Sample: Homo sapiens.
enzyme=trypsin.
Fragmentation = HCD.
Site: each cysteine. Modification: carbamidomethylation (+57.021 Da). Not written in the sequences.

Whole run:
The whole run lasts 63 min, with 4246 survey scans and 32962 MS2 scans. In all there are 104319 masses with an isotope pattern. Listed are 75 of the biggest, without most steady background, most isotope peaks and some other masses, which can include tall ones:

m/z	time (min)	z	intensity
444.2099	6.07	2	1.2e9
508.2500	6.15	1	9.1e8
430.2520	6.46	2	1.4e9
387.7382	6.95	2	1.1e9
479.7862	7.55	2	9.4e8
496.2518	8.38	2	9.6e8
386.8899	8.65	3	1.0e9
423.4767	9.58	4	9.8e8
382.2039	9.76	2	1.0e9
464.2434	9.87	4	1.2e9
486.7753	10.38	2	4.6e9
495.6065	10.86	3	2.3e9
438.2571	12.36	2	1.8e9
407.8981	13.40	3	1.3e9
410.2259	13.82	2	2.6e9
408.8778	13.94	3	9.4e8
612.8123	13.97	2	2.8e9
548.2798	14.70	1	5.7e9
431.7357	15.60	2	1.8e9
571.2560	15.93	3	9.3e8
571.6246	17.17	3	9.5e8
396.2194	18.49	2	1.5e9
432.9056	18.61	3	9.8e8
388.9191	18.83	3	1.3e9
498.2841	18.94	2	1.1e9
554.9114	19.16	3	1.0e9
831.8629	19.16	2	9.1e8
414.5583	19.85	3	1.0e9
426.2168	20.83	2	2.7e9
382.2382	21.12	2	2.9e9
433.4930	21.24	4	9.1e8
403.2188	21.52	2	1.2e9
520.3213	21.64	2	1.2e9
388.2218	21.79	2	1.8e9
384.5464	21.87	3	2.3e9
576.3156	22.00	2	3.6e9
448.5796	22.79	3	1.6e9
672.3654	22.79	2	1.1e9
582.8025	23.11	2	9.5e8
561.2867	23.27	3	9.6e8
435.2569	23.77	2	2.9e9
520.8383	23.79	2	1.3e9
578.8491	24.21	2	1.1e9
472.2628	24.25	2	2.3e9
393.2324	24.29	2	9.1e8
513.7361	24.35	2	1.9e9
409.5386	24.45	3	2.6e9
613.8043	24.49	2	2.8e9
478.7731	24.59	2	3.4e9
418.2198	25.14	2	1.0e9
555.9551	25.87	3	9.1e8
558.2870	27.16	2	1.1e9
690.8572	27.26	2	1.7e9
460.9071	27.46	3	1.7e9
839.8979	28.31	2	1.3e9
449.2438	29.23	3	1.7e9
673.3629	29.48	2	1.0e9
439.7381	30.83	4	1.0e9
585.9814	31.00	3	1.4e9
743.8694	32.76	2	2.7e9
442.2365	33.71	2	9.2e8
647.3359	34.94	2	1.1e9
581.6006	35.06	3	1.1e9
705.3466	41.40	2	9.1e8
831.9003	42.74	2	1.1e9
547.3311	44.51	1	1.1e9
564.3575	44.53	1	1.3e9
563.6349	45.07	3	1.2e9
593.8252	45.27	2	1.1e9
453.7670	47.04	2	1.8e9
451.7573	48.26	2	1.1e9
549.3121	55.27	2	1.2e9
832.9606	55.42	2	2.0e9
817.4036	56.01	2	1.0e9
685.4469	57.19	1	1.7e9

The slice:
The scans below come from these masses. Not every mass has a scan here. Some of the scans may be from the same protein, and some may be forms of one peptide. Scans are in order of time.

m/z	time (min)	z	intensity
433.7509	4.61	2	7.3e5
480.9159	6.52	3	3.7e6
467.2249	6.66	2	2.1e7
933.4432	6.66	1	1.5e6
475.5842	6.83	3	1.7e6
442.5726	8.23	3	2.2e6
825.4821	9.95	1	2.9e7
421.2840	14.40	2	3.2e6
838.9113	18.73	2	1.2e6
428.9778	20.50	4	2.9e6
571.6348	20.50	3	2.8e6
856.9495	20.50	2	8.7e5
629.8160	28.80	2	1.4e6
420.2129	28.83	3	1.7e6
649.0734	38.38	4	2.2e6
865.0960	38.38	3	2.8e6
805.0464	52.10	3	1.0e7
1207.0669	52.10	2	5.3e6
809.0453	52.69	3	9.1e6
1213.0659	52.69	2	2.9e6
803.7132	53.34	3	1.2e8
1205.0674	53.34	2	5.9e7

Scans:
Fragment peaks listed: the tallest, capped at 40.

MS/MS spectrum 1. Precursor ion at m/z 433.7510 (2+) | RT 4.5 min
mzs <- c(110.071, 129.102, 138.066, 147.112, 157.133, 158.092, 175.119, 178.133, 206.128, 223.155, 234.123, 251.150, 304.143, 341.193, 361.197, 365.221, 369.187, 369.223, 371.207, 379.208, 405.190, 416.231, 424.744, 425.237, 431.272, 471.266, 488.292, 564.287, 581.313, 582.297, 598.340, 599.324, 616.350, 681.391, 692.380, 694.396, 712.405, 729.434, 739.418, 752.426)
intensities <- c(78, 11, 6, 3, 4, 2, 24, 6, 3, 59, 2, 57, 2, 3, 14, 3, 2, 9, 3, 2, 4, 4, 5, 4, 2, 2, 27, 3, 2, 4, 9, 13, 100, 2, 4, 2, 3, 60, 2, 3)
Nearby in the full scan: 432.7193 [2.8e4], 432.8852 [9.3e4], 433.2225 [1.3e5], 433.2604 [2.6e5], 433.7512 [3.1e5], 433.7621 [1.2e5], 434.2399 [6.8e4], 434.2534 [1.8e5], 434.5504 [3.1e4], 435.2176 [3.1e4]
Sequences that fit:
1) HLEGVRR, likely
Source protein: PR domain zinc finger protein 15 (PRDM15, P57071), if the peptide is right
Fragment ions:
  110.071 imm H
  158.092 y1-NH3
  175.119 y1
  223.155 a2
  251.150 b2
  365.221 y6++
  424.744 prec-H2O++
  425.237 prec-NH3++
  598.340 y5-H2O
  599.324 y5-NH3
  616.350 y5
  692.380 b6
  712.405 y6-NH3
  729.434 y6

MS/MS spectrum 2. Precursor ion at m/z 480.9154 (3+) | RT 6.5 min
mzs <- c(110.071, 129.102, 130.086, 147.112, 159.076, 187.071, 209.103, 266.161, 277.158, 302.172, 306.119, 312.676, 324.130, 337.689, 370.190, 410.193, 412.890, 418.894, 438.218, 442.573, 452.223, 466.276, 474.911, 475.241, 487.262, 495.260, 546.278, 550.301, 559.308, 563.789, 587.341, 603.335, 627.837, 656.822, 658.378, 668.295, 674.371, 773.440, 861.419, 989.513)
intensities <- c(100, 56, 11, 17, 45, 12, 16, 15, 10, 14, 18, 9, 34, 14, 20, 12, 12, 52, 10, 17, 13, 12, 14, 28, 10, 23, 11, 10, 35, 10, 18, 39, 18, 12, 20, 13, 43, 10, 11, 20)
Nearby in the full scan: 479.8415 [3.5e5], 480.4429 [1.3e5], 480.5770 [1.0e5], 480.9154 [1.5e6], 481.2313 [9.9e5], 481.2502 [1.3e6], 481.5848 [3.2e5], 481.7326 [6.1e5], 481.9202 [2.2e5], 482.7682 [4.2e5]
Sequences that fit:
1) DAHKSEVAH[+15.9949]RFK, toss-up
Source protein: Albumin (ALB, P02768), if the peptide is right
Fragment ions:
  110.071 imm H
  129.102 y1-H2O
  130.086 y1-NH3
  147.112 y1
  159.076 a2
  187.071 b2
  209.103 int AH
  266.161 int HK
  302.172 y4++
  306.119 b3-H2O
  324.130 b3
  337.689 y5++
  418.894 y10+++
  442.573 y11+++
  452.223 b4
  474.911 prec-H2O+++
  475.241 prec-NH3+++
  495.260 y8++
  550.301 y9-H2O++
  559.308 y9++
  603.335 y4
  627.837 y10++
  668.295 b6
  674.371 y5
  773.440 y6
  989.513 y8

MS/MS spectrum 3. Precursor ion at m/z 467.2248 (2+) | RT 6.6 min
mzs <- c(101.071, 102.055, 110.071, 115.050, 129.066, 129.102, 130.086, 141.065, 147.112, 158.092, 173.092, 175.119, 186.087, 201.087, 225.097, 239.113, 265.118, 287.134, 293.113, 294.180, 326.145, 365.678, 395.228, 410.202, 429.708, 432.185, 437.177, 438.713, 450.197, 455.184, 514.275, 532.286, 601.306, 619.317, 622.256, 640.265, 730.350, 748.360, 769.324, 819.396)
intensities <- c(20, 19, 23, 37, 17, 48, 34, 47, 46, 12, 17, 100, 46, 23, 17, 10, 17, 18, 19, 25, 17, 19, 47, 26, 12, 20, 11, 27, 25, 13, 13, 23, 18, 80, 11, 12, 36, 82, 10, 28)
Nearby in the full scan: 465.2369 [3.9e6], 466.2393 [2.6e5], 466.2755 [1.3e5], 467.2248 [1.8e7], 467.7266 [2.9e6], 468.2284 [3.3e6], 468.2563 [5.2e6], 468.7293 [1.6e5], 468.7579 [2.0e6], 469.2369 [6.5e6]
Sequences that fit:
1) GGAESHTFK, near certain
Source protein: Cysteine-rich protein 1 (CRIP1, P50238)
Fragment ions:
  101.071 int GA-CO
  102.055 imm E
  110.071 imm H
  115.050 b2
  129.066 int GA
  129.102 y1-H2O
  130.086 y1-NH3
  147.112 y1
  158.092 a3
  173.092 int AE-CO
  186.087 b3
  201.087 int AE
  225.097 int SH
  239.113 int HT
  294.180 y2
  326.145 int SHT
  365.678 y6-H2O++
  395.228 y3
  410.202 y7++
  429.708 y8-H2O++
  438.713 y8++
  455.184 int ESHT
  514.275 y4-H2O
  532.286 y4
  601.306 y5-H2O
  619.317 y5
  622.256 b7-H2O
  640.265 b7
  730.350 y6-H2O
  748.360 y6
  769.324 b8-H2O
  819.396 y7

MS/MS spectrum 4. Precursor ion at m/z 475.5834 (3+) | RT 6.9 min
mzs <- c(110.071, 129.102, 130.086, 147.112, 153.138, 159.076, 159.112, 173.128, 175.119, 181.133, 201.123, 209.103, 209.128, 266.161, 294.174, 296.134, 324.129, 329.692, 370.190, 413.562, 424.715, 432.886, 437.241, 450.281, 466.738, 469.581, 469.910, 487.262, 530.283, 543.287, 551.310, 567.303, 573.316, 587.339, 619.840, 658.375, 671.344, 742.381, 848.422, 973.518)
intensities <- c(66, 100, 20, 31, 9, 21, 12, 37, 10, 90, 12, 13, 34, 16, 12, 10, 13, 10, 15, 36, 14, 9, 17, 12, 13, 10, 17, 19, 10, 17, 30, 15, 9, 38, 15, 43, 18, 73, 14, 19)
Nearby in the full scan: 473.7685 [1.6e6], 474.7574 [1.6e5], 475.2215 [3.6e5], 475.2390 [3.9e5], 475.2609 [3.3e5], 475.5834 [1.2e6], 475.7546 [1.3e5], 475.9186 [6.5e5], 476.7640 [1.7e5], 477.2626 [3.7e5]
Sequences that fit:
1) DAHKSEVAHRFK, near certain
Source protein: Albumin (ALB, P02768)
Fragment ions:
  110.071 imm H
  129.102 y1-H2O
  130.086 y1-NH3
  147.112 y1
  159.076 a2
  294.174 y4++
  296.134 a3
  324.129 b3
  329.692 y5++
  413.562 y10+++
  437.241 y11+++
  450.281 y3
  469.581 prec-H2O+++
  469.910 prec-NH3+++
  487.262 y8++
  551.310 y9++
  587.339 y4
  619.840 y10++
  658.375 y5
  973.518 y8

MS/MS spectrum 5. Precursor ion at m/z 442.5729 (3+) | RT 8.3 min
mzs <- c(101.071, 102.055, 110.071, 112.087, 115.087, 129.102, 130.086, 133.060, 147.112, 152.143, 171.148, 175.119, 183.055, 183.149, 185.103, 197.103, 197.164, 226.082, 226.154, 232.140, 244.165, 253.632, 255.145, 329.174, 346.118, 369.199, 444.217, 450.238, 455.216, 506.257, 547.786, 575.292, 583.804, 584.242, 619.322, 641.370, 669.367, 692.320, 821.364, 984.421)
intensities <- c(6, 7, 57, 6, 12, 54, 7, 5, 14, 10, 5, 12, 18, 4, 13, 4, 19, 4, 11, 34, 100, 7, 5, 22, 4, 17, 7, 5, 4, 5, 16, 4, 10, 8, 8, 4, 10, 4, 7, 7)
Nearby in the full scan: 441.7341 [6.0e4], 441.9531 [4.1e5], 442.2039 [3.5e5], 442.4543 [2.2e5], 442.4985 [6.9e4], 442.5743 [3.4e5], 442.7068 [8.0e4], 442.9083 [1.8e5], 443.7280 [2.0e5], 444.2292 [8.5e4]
Sequences that fit:
1) AAQRLEGRPDGR, very likely
Source protein: Myotubularin-related protein 5 (SBF1, O95248)
Fragment ions:
  101.071 imm Q
  102.055 imm E
  112.087 imm R-NH3
  115.087 a2
  175.119 y1
  232.140 y2
  329.174 y6++
  444.217 y4
  450.238 y8++
  547.786 b10++
  583.804 y10-NH3++
  619.322 y11-NH3++
  641.370 a6
  669.367 b6

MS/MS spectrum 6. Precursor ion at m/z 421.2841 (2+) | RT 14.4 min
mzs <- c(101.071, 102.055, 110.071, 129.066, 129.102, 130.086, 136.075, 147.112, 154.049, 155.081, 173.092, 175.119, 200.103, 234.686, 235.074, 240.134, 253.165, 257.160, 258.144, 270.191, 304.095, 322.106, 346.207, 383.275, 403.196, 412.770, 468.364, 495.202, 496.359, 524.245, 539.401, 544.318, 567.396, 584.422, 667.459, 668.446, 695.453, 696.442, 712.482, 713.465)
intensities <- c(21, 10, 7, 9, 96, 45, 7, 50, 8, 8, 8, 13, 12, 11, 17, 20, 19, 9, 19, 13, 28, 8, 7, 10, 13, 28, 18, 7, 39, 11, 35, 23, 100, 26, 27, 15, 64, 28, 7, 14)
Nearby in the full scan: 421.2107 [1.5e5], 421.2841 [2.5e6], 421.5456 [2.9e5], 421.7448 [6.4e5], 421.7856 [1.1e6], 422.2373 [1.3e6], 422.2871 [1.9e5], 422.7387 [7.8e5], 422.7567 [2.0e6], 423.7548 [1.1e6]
Sequences that fit:
1) IRIIAQK, near certain
Source protein: C-1-tetrahydrofolate synthase, cytoplasmic (MTHFD1, P11586)
Fragment ions:
  101.071 imm Q
  129.102 y1-H2O
  130.086 y1-NH3
  147.112 y1
  200.103 int AQ
  253.165 b2-NH3
  257.160 y2-H2O
  258.144 y2-NH3
  270.191 b2
  346.207 y3
  383.275 b3
  412.770 prec-NH3++
  468.364 a4
  496.359 b4
  539.401 a5
  567.396 b5
  667.459 a6
  695.453 b6

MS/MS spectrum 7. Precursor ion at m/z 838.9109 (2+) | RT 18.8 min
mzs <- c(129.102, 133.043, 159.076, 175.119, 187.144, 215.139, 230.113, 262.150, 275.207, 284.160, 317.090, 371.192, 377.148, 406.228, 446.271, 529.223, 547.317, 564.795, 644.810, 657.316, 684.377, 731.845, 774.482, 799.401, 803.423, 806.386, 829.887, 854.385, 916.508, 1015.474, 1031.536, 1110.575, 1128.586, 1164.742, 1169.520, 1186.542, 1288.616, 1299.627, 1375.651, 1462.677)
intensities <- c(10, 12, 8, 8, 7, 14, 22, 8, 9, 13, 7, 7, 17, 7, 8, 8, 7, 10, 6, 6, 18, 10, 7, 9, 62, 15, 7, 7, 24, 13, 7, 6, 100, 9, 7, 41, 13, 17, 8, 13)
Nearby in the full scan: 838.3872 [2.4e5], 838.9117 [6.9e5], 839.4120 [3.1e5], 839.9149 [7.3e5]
Sequences that fit:
1) LTSSCPDLPSQTDKK, near certain
Source protein: Syntaxin-17 (STX17, P56962)
Fragment ions:
  129.102 y1-H2O
  133.043 imm C(cam)
  187.144 a2
  215.139 b2
  230.113 int QT
  275.207 y2
  284.160 b3-H2O
  371.192 b4-H2O
  529.223 int PSQTD
  564.795 y10++
  644.810 y11++
  657.316 int PSQTDK
  731.845 y13++
  803.423 y7
  916.508 y8
  1031.536 y9
  1110.575 y10-H2O
  1128.586 y10
  1169.520 b11-NH3
  1186.542 b11
  1288.616 y11
  1375.651 y12
  1462.677 y13

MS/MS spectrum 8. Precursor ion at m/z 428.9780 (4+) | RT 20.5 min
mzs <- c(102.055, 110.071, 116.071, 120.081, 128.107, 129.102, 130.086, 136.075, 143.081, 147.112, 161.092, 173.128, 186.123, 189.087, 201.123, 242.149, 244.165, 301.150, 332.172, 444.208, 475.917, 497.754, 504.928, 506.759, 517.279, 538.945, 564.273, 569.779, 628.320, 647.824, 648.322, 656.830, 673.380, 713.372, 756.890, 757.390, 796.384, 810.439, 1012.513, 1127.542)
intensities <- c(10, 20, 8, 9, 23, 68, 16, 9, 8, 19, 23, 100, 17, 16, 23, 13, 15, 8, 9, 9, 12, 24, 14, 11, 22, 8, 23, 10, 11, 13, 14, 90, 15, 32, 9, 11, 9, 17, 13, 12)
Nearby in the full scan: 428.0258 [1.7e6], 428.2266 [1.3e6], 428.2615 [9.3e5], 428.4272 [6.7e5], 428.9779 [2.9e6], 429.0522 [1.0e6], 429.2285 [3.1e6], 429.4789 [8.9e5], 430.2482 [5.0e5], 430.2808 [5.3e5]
Sequences that fit:
1) VTSLGKDW[+15.9949]HRPCLK, very likely
Source protein: Cysteine-rich protein 1 (CRIP1, P50238)
Fragment ions:
  110.071 imm H
  129.102 y1-H2O
  130.086 y1-NH3
  147.112 y1
  161.092 int TS-CO
  173.128 a2
  186.123 int GK
  189.087 int TS
  201.123 b2
  301.150 int GKD
  475.917 y11+++
  504.928 y12+++
  506.759 y7++
  517.279 y4
  564.273 y8++
  628.320 y9++
  647.824 y10-H2O++
  648.322 y10-NH3++
  656.830 y10++
  673.380 y5
  713.372 y11++
  756.890 y12++
  757.390 y12++ iso1
  810.439 y6
  1012.513 y7
  1127.542 y8

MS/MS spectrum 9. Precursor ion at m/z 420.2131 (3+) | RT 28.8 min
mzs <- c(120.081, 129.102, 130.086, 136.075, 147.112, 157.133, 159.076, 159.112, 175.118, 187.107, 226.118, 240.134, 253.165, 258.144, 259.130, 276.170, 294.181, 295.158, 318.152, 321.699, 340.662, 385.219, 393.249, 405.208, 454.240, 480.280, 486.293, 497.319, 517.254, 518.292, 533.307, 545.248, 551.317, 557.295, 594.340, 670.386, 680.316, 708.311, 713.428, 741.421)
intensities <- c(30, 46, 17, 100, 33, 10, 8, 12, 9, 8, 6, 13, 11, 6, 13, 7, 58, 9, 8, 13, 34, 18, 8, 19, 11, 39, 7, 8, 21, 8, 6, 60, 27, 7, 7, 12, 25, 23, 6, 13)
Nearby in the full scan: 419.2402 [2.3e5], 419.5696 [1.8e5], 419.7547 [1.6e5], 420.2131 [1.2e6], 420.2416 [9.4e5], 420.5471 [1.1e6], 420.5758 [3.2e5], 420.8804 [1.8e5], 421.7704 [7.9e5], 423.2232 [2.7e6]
Sequences that fit:
1) LRDCYASVFK, near certain
Source protein: CTP synthase 2 (CTPS2, Q9NRF8)
Fragment ions:
  120.081 imm F
  129.102 y1-H2O
  130.086 y1-NH3
  136.075 imm Y
  147.112 y1
  159.076 int AS
  159.112 int SV-CO
  187.107 int SV
  240.134 int ASV-H2O
  253.165 b2-NH3
  258.144 int ASV
  276.170 y2-H2O
  294.181 y2
  385.219 b3
  393.249 y3
  480.280 y4
  517.254 a4
  533.307 y5-H2O
  545.248 b4
  551.317 y5
  680.316 a5
  708.311 b5

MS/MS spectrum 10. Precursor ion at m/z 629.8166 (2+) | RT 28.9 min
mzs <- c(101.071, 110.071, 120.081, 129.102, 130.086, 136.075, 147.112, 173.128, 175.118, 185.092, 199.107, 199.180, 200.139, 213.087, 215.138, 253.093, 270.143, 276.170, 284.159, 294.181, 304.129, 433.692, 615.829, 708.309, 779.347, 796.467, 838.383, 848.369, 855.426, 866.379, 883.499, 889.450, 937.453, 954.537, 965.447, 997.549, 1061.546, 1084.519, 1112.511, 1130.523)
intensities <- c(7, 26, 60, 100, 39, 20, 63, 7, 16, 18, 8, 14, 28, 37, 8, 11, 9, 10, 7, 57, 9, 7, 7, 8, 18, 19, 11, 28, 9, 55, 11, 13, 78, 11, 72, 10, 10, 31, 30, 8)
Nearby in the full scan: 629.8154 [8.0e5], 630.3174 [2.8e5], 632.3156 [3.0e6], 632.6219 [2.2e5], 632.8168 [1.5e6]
The same neutral mass as scan 9, at another charge and at about the same time. Recurring here: scan 9's b5, y1 and y2.
Sequences that fit:
1) LRDCYASVFK, near certain
Source protein: CTP synthase 2 (CTPS2, Q9NRF8)
Fragment ions:
  120.081 imm F
  129.102 y1-H2O
  130.086 y1-NH3
  136.075 imm Y
  147.112 y1
  276.170 y2-H2O
  294.181 y2
  433.692 b7++
  708.309 b5
  779.347 b6
  838.383 a7
  848.369 b7-H2O
  866.379 b7
  937.453 a8
  965.447 b8
  1084.519 a9
  1112.511 b9

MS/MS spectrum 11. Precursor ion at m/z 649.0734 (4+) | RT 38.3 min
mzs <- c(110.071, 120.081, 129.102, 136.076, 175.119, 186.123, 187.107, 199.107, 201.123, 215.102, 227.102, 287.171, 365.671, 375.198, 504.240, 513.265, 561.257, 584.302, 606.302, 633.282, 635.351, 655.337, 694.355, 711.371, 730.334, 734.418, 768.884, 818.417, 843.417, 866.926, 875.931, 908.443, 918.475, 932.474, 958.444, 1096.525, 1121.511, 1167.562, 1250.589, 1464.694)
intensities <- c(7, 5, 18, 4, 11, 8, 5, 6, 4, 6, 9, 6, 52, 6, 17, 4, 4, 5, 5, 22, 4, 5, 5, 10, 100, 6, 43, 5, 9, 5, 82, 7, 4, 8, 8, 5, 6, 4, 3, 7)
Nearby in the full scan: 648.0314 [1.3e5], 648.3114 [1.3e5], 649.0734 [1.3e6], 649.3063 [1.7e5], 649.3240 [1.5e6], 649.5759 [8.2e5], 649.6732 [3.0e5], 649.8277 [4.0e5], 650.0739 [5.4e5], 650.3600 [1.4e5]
Sequences that fit:
1) KASPEAASTPRDPIDVDLPEEAER, near certain
Source protein: Protein PML (PML, P29590)
Fragment ions:
  175.119 y1
  187.107 int DV-CO
  199.107 int TP
  215.102 int DV
  227.102 int PE
  287.171 b3
  365.671 y6++
  375.198 y3
  504.240 y4
  513.265 b5
  584.302 b6
  606.302 b12++
  633.282 y5
  655.337 b7
  711.371 b14++
  730.334 y6
  768.884 b15++
  818.417 b16++
  843.417 b9
  866.926 b17-H2O++
  875.931 b17++
  932.474 b18++
  958.444 y8
  1096.525 y20-H2O++

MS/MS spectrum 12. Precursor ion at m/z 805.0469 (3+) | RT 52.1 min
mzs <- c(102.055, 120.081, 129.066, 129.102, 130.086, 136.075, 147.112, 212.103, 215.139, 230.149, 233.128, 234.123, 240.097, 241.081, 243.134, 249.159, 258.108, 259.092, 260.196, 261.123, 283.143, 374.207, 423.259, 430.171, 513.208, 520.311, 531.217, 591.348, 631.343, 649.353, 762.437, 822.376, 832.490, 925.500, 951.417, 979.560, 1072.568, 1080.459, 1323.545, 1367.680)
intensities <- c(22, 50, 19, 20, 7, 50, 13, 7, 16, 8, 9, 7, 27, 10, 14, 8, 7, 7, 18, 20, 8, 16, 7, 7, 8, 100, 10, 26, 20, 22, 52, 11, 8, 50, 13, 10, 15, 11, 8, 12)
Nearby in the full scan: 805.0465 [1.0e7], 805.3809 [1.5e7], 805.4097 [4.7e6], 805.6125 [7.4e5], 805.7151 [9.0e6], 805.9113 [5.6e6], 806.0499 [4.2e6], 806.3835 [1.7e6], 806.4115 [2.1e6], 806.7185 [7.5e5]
Sequences that fit:
1) EQW[+3.9949]TKYEEENFYLEPYLK, very likely
Source protein: Cytochrome b-c1 complex subunit 7 (UQCRB, P14927)
Fragment ions:
  102.055 a1
  120.081 imm F
  129.102 y1-H2O
  130.086 y1-NH3
  136.075 imm Y
  147.112 y1
  215.139 int LE-CO
  230.149 int TK
  233.128 int PY-CO
  240.097 b2-H2O
  241.081 b2-NH3
  243.134 int LE
  258.108 b2
  259.092 int EE
  260.196 y2
  261.123 int PY
  374.207 int PYL
  423.259 y3
  430.171 b3-H2O
  520.311 y4
  531.217 b4-H2O
  631.343 y5-H2O
  649.353 y5
  762.437 y6
  822.376 b6-H2O
  925.500 y7
  951.417 b7-H2O
  1072.568 y8
  1080.459 b8-H2O
  1323.545 b10-H2O

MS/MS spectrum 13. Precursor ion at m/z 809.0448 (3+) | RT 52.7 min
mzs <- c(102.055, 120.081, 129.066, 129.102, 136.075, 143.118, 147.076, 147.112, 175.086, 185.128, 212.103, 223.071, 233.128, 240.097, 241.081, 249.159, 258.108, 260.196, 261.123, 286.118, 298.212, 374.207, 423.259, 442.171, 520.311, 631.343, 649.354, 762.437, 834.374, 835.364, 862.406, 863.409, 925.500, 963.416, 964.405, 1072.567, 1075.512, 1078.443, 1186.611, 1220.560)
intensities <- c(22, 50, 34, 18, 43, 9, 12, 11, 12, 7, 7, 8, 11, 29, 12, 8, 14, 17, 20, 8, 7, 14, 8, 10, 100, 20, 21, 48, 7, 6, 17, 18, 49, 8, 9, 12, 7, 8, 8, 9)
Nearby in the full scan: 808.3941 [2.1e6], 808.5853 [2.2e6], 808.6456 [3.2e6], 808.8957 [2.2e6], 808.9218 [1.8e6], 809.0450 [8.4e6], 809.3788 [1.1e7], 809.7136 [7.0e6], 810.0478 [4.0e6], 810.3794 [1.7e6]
Relative to scan 12, the neutral mass is about 11.99 Da heavier. Recurring here: that scan's y1, y2, y3, y4, y5, y6, y7 and y8.
Sequences that fit:
1) EQW[+15.9949]TKYEEENFYLEPYLK, likely
Source protein: Cytochrome b-c1 complex subunit 7 (UQCRB, P14927), if the peptide is right
Fragment ions:
  102.055 a1
  120.081 imm F
  129.102 y1-H2O
  136.075 imm Y
  147.112 y1
  233.128 int PY-CO
  240.097 b2-H2O
  241.081 b2-NH3
  258.108 b2
  260.196 y2
  261.123 int PY
  374.207 int PYL
  423.259 y3
  442.171 b3-H2O
  520.311 y4
  631.343 y5-H2O
  649.354 y5
  762.437 y6
  834.374 b6-H2O
  835.364 b6-NH3
  925.500 y7
  963.416 b7-H2O
  964.405 b7-NH3
  1072.567 y8
  1075.512 y16-H2O++
  1186.611 y9

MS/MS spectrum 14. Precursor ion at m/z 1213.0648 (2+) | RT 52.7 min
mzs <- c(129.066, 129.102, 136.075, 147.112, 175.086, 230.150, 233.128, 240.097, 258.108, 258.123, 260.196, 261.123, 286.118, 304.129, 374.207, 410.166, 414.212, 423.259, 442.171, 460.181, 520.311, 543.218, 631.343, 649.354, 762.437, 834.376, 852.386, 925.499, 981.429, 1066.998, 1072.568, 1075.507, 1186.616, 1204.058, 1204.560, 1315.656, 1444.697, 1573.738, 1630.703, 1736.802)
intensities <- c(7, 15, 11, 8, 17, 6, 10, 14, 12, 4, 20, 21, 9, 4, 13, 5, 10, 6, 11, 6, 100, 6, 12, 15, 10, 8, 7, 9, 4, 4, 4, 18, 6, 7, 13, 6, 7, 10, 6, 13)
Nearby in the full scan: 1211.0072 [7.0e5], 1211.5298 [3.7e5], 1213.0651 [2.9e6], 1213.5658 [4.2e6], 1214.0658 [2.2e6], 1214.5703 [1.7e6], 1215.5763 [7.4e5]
Against scan 12, the neutral mass is about 12.00 Da heavier. The peaks in common include that scan's y1, y2, y3, y4, y5, y6, y7 and y8.
Sequences that fit:
1) EQW[+15.9949]TKYEEENFYLEPYLK, very likely
Source protein: Cytochrome b-c1 complex subunit 7 (UQCRB, P14927)
Fragment ions:
  129.102 y1-H2O
  136.075 imm Y
  147.112 y1
  230.150 int TK
  233.128 int PY-CO
  240.097 b2-H2O
  258.108 b2
  260.196 y2
  261.123 int PY
  286.118 int W[+15.9949]T-H2O
  304.129 int W[+15.9949]T
  374.207 int PYL
  423.259 y3
  442.171 b3-H2O
  460.181 b3
  520.311 y4
  543.218 b4-H2O
  631.343 y5-H2O
  649.354 y5
  762.437 y6
  834.376 b6-H2O
  852.386 b6
  925.499 y7
  981.429 b7
  1072.568 y8
  1075.507 y16-H2O++
  1186.616 y9
  1204.058 prec-H2O++
  1204.560 prec-NH3++
  1315.656 y10
  1444.697 y11
  1573.738 y12
  1736.802 y13

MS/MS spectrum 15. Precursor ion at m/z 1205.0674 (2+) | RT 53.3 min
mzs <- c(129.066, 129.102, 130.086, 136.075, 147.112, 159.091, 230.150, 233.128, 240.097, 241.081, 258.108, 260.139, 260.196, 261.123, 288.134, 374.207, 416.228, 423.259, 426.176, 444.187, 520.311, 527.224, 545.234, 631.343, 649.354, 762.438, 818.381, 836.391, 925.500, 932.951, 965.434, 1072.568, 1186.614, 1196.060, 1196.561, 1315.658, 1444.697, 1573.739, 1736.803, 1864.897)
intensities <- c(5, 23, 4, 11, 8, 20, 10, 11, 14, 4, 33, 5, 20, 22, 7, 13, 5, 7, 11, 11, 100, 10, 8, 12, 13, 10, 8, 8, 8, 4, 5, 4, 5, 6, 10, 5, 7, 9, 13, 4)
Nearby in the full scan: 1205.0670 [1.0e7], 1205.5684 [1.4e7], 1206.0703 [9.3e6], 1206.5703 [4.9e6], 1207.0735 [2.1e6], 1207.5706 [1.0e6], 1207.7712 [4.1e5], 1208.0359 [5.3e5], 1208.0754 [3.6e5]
Relative to scan 12, this peptide measures about 4.00 Da lighter. Recurring here: scan 12's y1, y2, y3, y4, y5, y6, y7 and y8.
Sequences that fit:
1) EQWTKYEEENFYLEPYLK, near certain
Source protein: Cytochrome b-c1 complex subunit 7 (UQCRB, P14927)
Fragment ions:
  129.102 y1-H2O
  130.086 y1-NH3
  136.075 imm Y
  147.112 y1
  159.091 imm W
  230.150 int TK
  233.128 int PY-CO
  240.097 b2-H2O
  241.081 b2-NH3
  258.108 b2
  260.139 int WT-CO
  260.196 y2
  261.123 int PY
  288.134 int WT
  374.207 int PYL
  416.228 int WTK
  423.259 y3
  426.176 b3-H2O
  444.187 b3
  520.311 y4
  527.224 b4-H2O
  545.234 b4
  631.343 y5-H2O
  649.354 y5
  762.438 y6
  818.381 b6-H2O
  836.391 b6
  925.500 y7
  932.951 y14++
  965.434 b7
  1072.568 y8
  1186.614 y9
  1196.060 prec-H2O++
  1196.561 prec-NH3++
  1315.658 y10
  1444.697 y11
  1573.739 y12
  1736.803 y13
  1864.897 y14

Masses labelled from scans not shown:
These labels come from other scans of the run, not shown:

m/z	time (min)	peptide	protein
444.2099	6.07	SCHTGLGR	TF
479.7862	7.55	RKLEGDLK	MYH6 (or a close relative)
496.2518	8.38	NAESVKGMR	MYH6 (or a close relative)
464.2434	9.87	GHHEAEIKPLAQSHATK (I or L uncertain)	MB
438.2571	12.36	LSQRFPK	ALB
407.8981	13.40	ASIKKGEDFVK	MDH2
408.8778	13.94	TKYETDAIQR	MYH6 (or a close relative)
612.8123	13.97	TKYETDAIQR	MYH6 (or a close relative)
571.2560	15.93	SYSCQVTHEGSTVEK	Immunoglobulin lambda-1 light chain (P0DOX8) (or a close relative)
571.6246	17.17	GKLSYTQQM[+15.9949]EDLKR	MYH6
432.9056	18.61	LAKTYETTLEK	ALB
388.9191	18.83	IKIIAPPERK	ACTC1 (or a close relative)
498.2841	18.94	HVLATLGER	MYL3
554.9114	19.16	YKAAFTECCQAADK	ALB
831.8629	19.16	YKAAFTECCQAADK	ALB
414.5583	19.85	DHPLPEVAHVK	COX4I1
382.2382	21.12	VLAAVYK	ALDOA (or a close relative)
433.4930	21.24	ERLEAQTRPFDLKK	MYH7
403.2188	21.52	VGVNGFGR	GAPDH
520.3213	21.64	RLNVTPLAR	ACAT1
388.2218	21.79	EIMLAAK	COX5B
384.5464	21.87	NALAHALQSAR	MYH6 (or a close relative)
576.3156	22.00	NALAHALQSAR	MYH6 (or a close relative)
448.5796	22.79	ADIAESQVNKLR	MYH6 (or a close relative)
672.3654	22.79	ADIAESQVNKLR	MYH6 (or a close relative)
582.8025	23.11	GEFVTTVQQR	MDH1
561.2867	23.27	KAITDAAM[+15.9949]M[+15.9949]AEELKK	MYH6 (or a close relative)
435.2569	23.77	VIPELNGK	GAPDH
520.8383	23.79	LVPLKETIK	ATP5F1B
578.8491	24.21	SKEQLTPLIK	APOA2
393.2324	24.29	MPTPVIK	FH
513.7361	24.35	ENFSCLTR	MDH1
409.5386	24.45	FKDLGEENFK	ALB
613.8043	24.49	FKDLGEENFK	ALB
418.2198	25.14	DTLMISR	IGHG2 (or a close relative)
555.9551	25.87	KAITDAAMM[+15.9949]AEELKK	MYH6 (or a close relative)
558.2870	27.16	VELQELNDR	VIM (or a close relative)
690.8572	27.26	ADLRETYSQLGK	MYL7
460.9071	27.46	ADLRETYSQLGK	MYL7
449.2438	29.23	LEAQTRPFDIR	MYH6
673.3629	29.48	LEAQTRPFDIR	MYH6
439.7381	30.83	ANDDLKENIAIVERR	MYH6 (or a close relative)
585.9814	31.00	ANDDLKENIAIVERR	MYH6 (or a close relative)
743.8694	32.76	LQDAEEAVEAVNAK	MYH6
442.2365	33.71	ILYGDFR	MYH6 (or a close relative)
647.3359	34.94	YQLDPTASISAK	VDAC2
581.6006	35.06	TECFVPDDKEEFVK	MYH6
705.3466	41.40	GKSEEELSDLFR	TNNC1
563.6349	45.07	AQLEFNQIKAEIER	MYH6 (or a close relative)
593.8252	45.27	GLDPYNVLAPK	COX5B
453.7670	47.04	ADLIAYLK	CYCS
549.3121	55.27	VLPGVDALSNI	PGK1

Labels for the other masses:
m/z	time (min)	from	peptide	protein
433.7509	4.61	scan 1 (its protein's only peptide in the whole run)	HLEGVRR (uncertain)	PRDM15, if the peptide is right (rests on one peptide)
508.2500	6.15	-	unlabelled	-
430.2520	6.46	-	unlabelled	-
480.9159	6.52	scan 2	DAHKSEVAH[+15.9949]RFK (uncertain)	ALB, if the peptide is right
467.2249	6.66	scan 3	GGAESHTFK	CRIP1
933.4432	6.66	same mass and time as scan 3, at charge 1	GGAESHTFK	CRIP1
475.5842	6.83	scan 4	DAHKSEVAHRFK	ALB
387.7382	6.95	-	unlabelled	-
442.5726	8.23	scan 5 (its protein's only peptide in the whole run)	AAQRLEGRPDGR	SBF1 (rests on one peptide)
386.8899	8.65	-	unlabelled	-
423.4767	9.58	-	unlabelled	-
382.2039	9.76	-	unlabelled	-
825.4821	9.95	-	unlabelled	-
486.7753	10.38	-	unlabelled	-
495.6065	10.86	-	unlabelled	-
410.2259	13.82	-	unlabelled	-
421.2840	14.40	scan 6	IRIIAQK	MTHFD1
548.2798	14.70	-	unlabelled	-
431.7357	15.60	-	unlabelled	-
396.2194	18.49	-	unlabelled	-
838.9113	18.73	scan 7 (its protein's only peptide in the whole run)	LTSSCPDLPSQTDKK	STX17 (rests on one peptide)
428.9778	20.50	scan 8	VTSLGKDW[+15.9949]HRPCLK	CRIP1
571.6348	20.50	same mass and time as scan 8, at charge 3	VTSLGKDW[+15.9949]HRPCLK	CRIP1
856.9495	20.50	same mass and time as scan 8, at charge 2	VTSLGKDW[+15.9949]HRPCLK	CRIP1
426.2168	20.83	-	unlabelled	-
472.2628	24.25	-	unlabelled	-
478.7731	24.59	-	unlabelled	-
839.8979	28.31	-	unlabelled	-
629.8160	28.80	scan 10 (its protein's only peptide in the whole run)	LRDCYASVFK	CTPS2 (rests on one peptide)
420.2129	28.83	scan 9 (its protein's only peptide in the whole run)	LRDCYASVFK	CTPS2 (rests on one peptide)
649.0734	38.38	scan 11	KASPEAASTPRDPIDVDLPEEAER	PML
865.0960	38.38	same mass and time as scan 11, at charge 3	KASPEAASTPRDPIDVDLPEEAER	PML
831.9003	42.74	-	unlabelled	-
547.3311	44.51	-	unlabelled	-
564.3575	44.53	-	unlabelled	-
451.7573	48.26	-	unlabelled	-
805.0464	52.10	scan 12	EQW[+3.9949]TKYEEENFYLEPYLK	UQCRB
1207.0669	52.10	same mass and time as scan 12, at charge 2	EQW[+3.9949]TKYEEENFYLEPYLK	UQCRB
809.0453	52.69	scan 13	EQW[+15.9949]TKYEEENFYLEPYLK (uncertain)	UQCRB, if the peptide is right
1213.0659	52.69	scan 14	EQW[+15.9949]TKYEEENFYLEPYLK	UQCRB
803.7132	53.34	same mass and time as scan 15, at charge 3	EQWTKYEEENFYLEPYLK	UQCRB
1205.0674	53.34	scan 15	EQWTKYEEENFYLEPYLK	UQCRB
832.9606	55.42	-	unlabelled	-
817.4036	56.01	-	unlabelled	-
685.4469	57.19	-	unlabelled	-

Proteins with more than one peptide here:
- Scans 3 and 8: 2 peptides of Cysteine-rich protein 1 (CRIP1, P50238). These scans cover residues 17-30 and 69-77 of its 77 residues.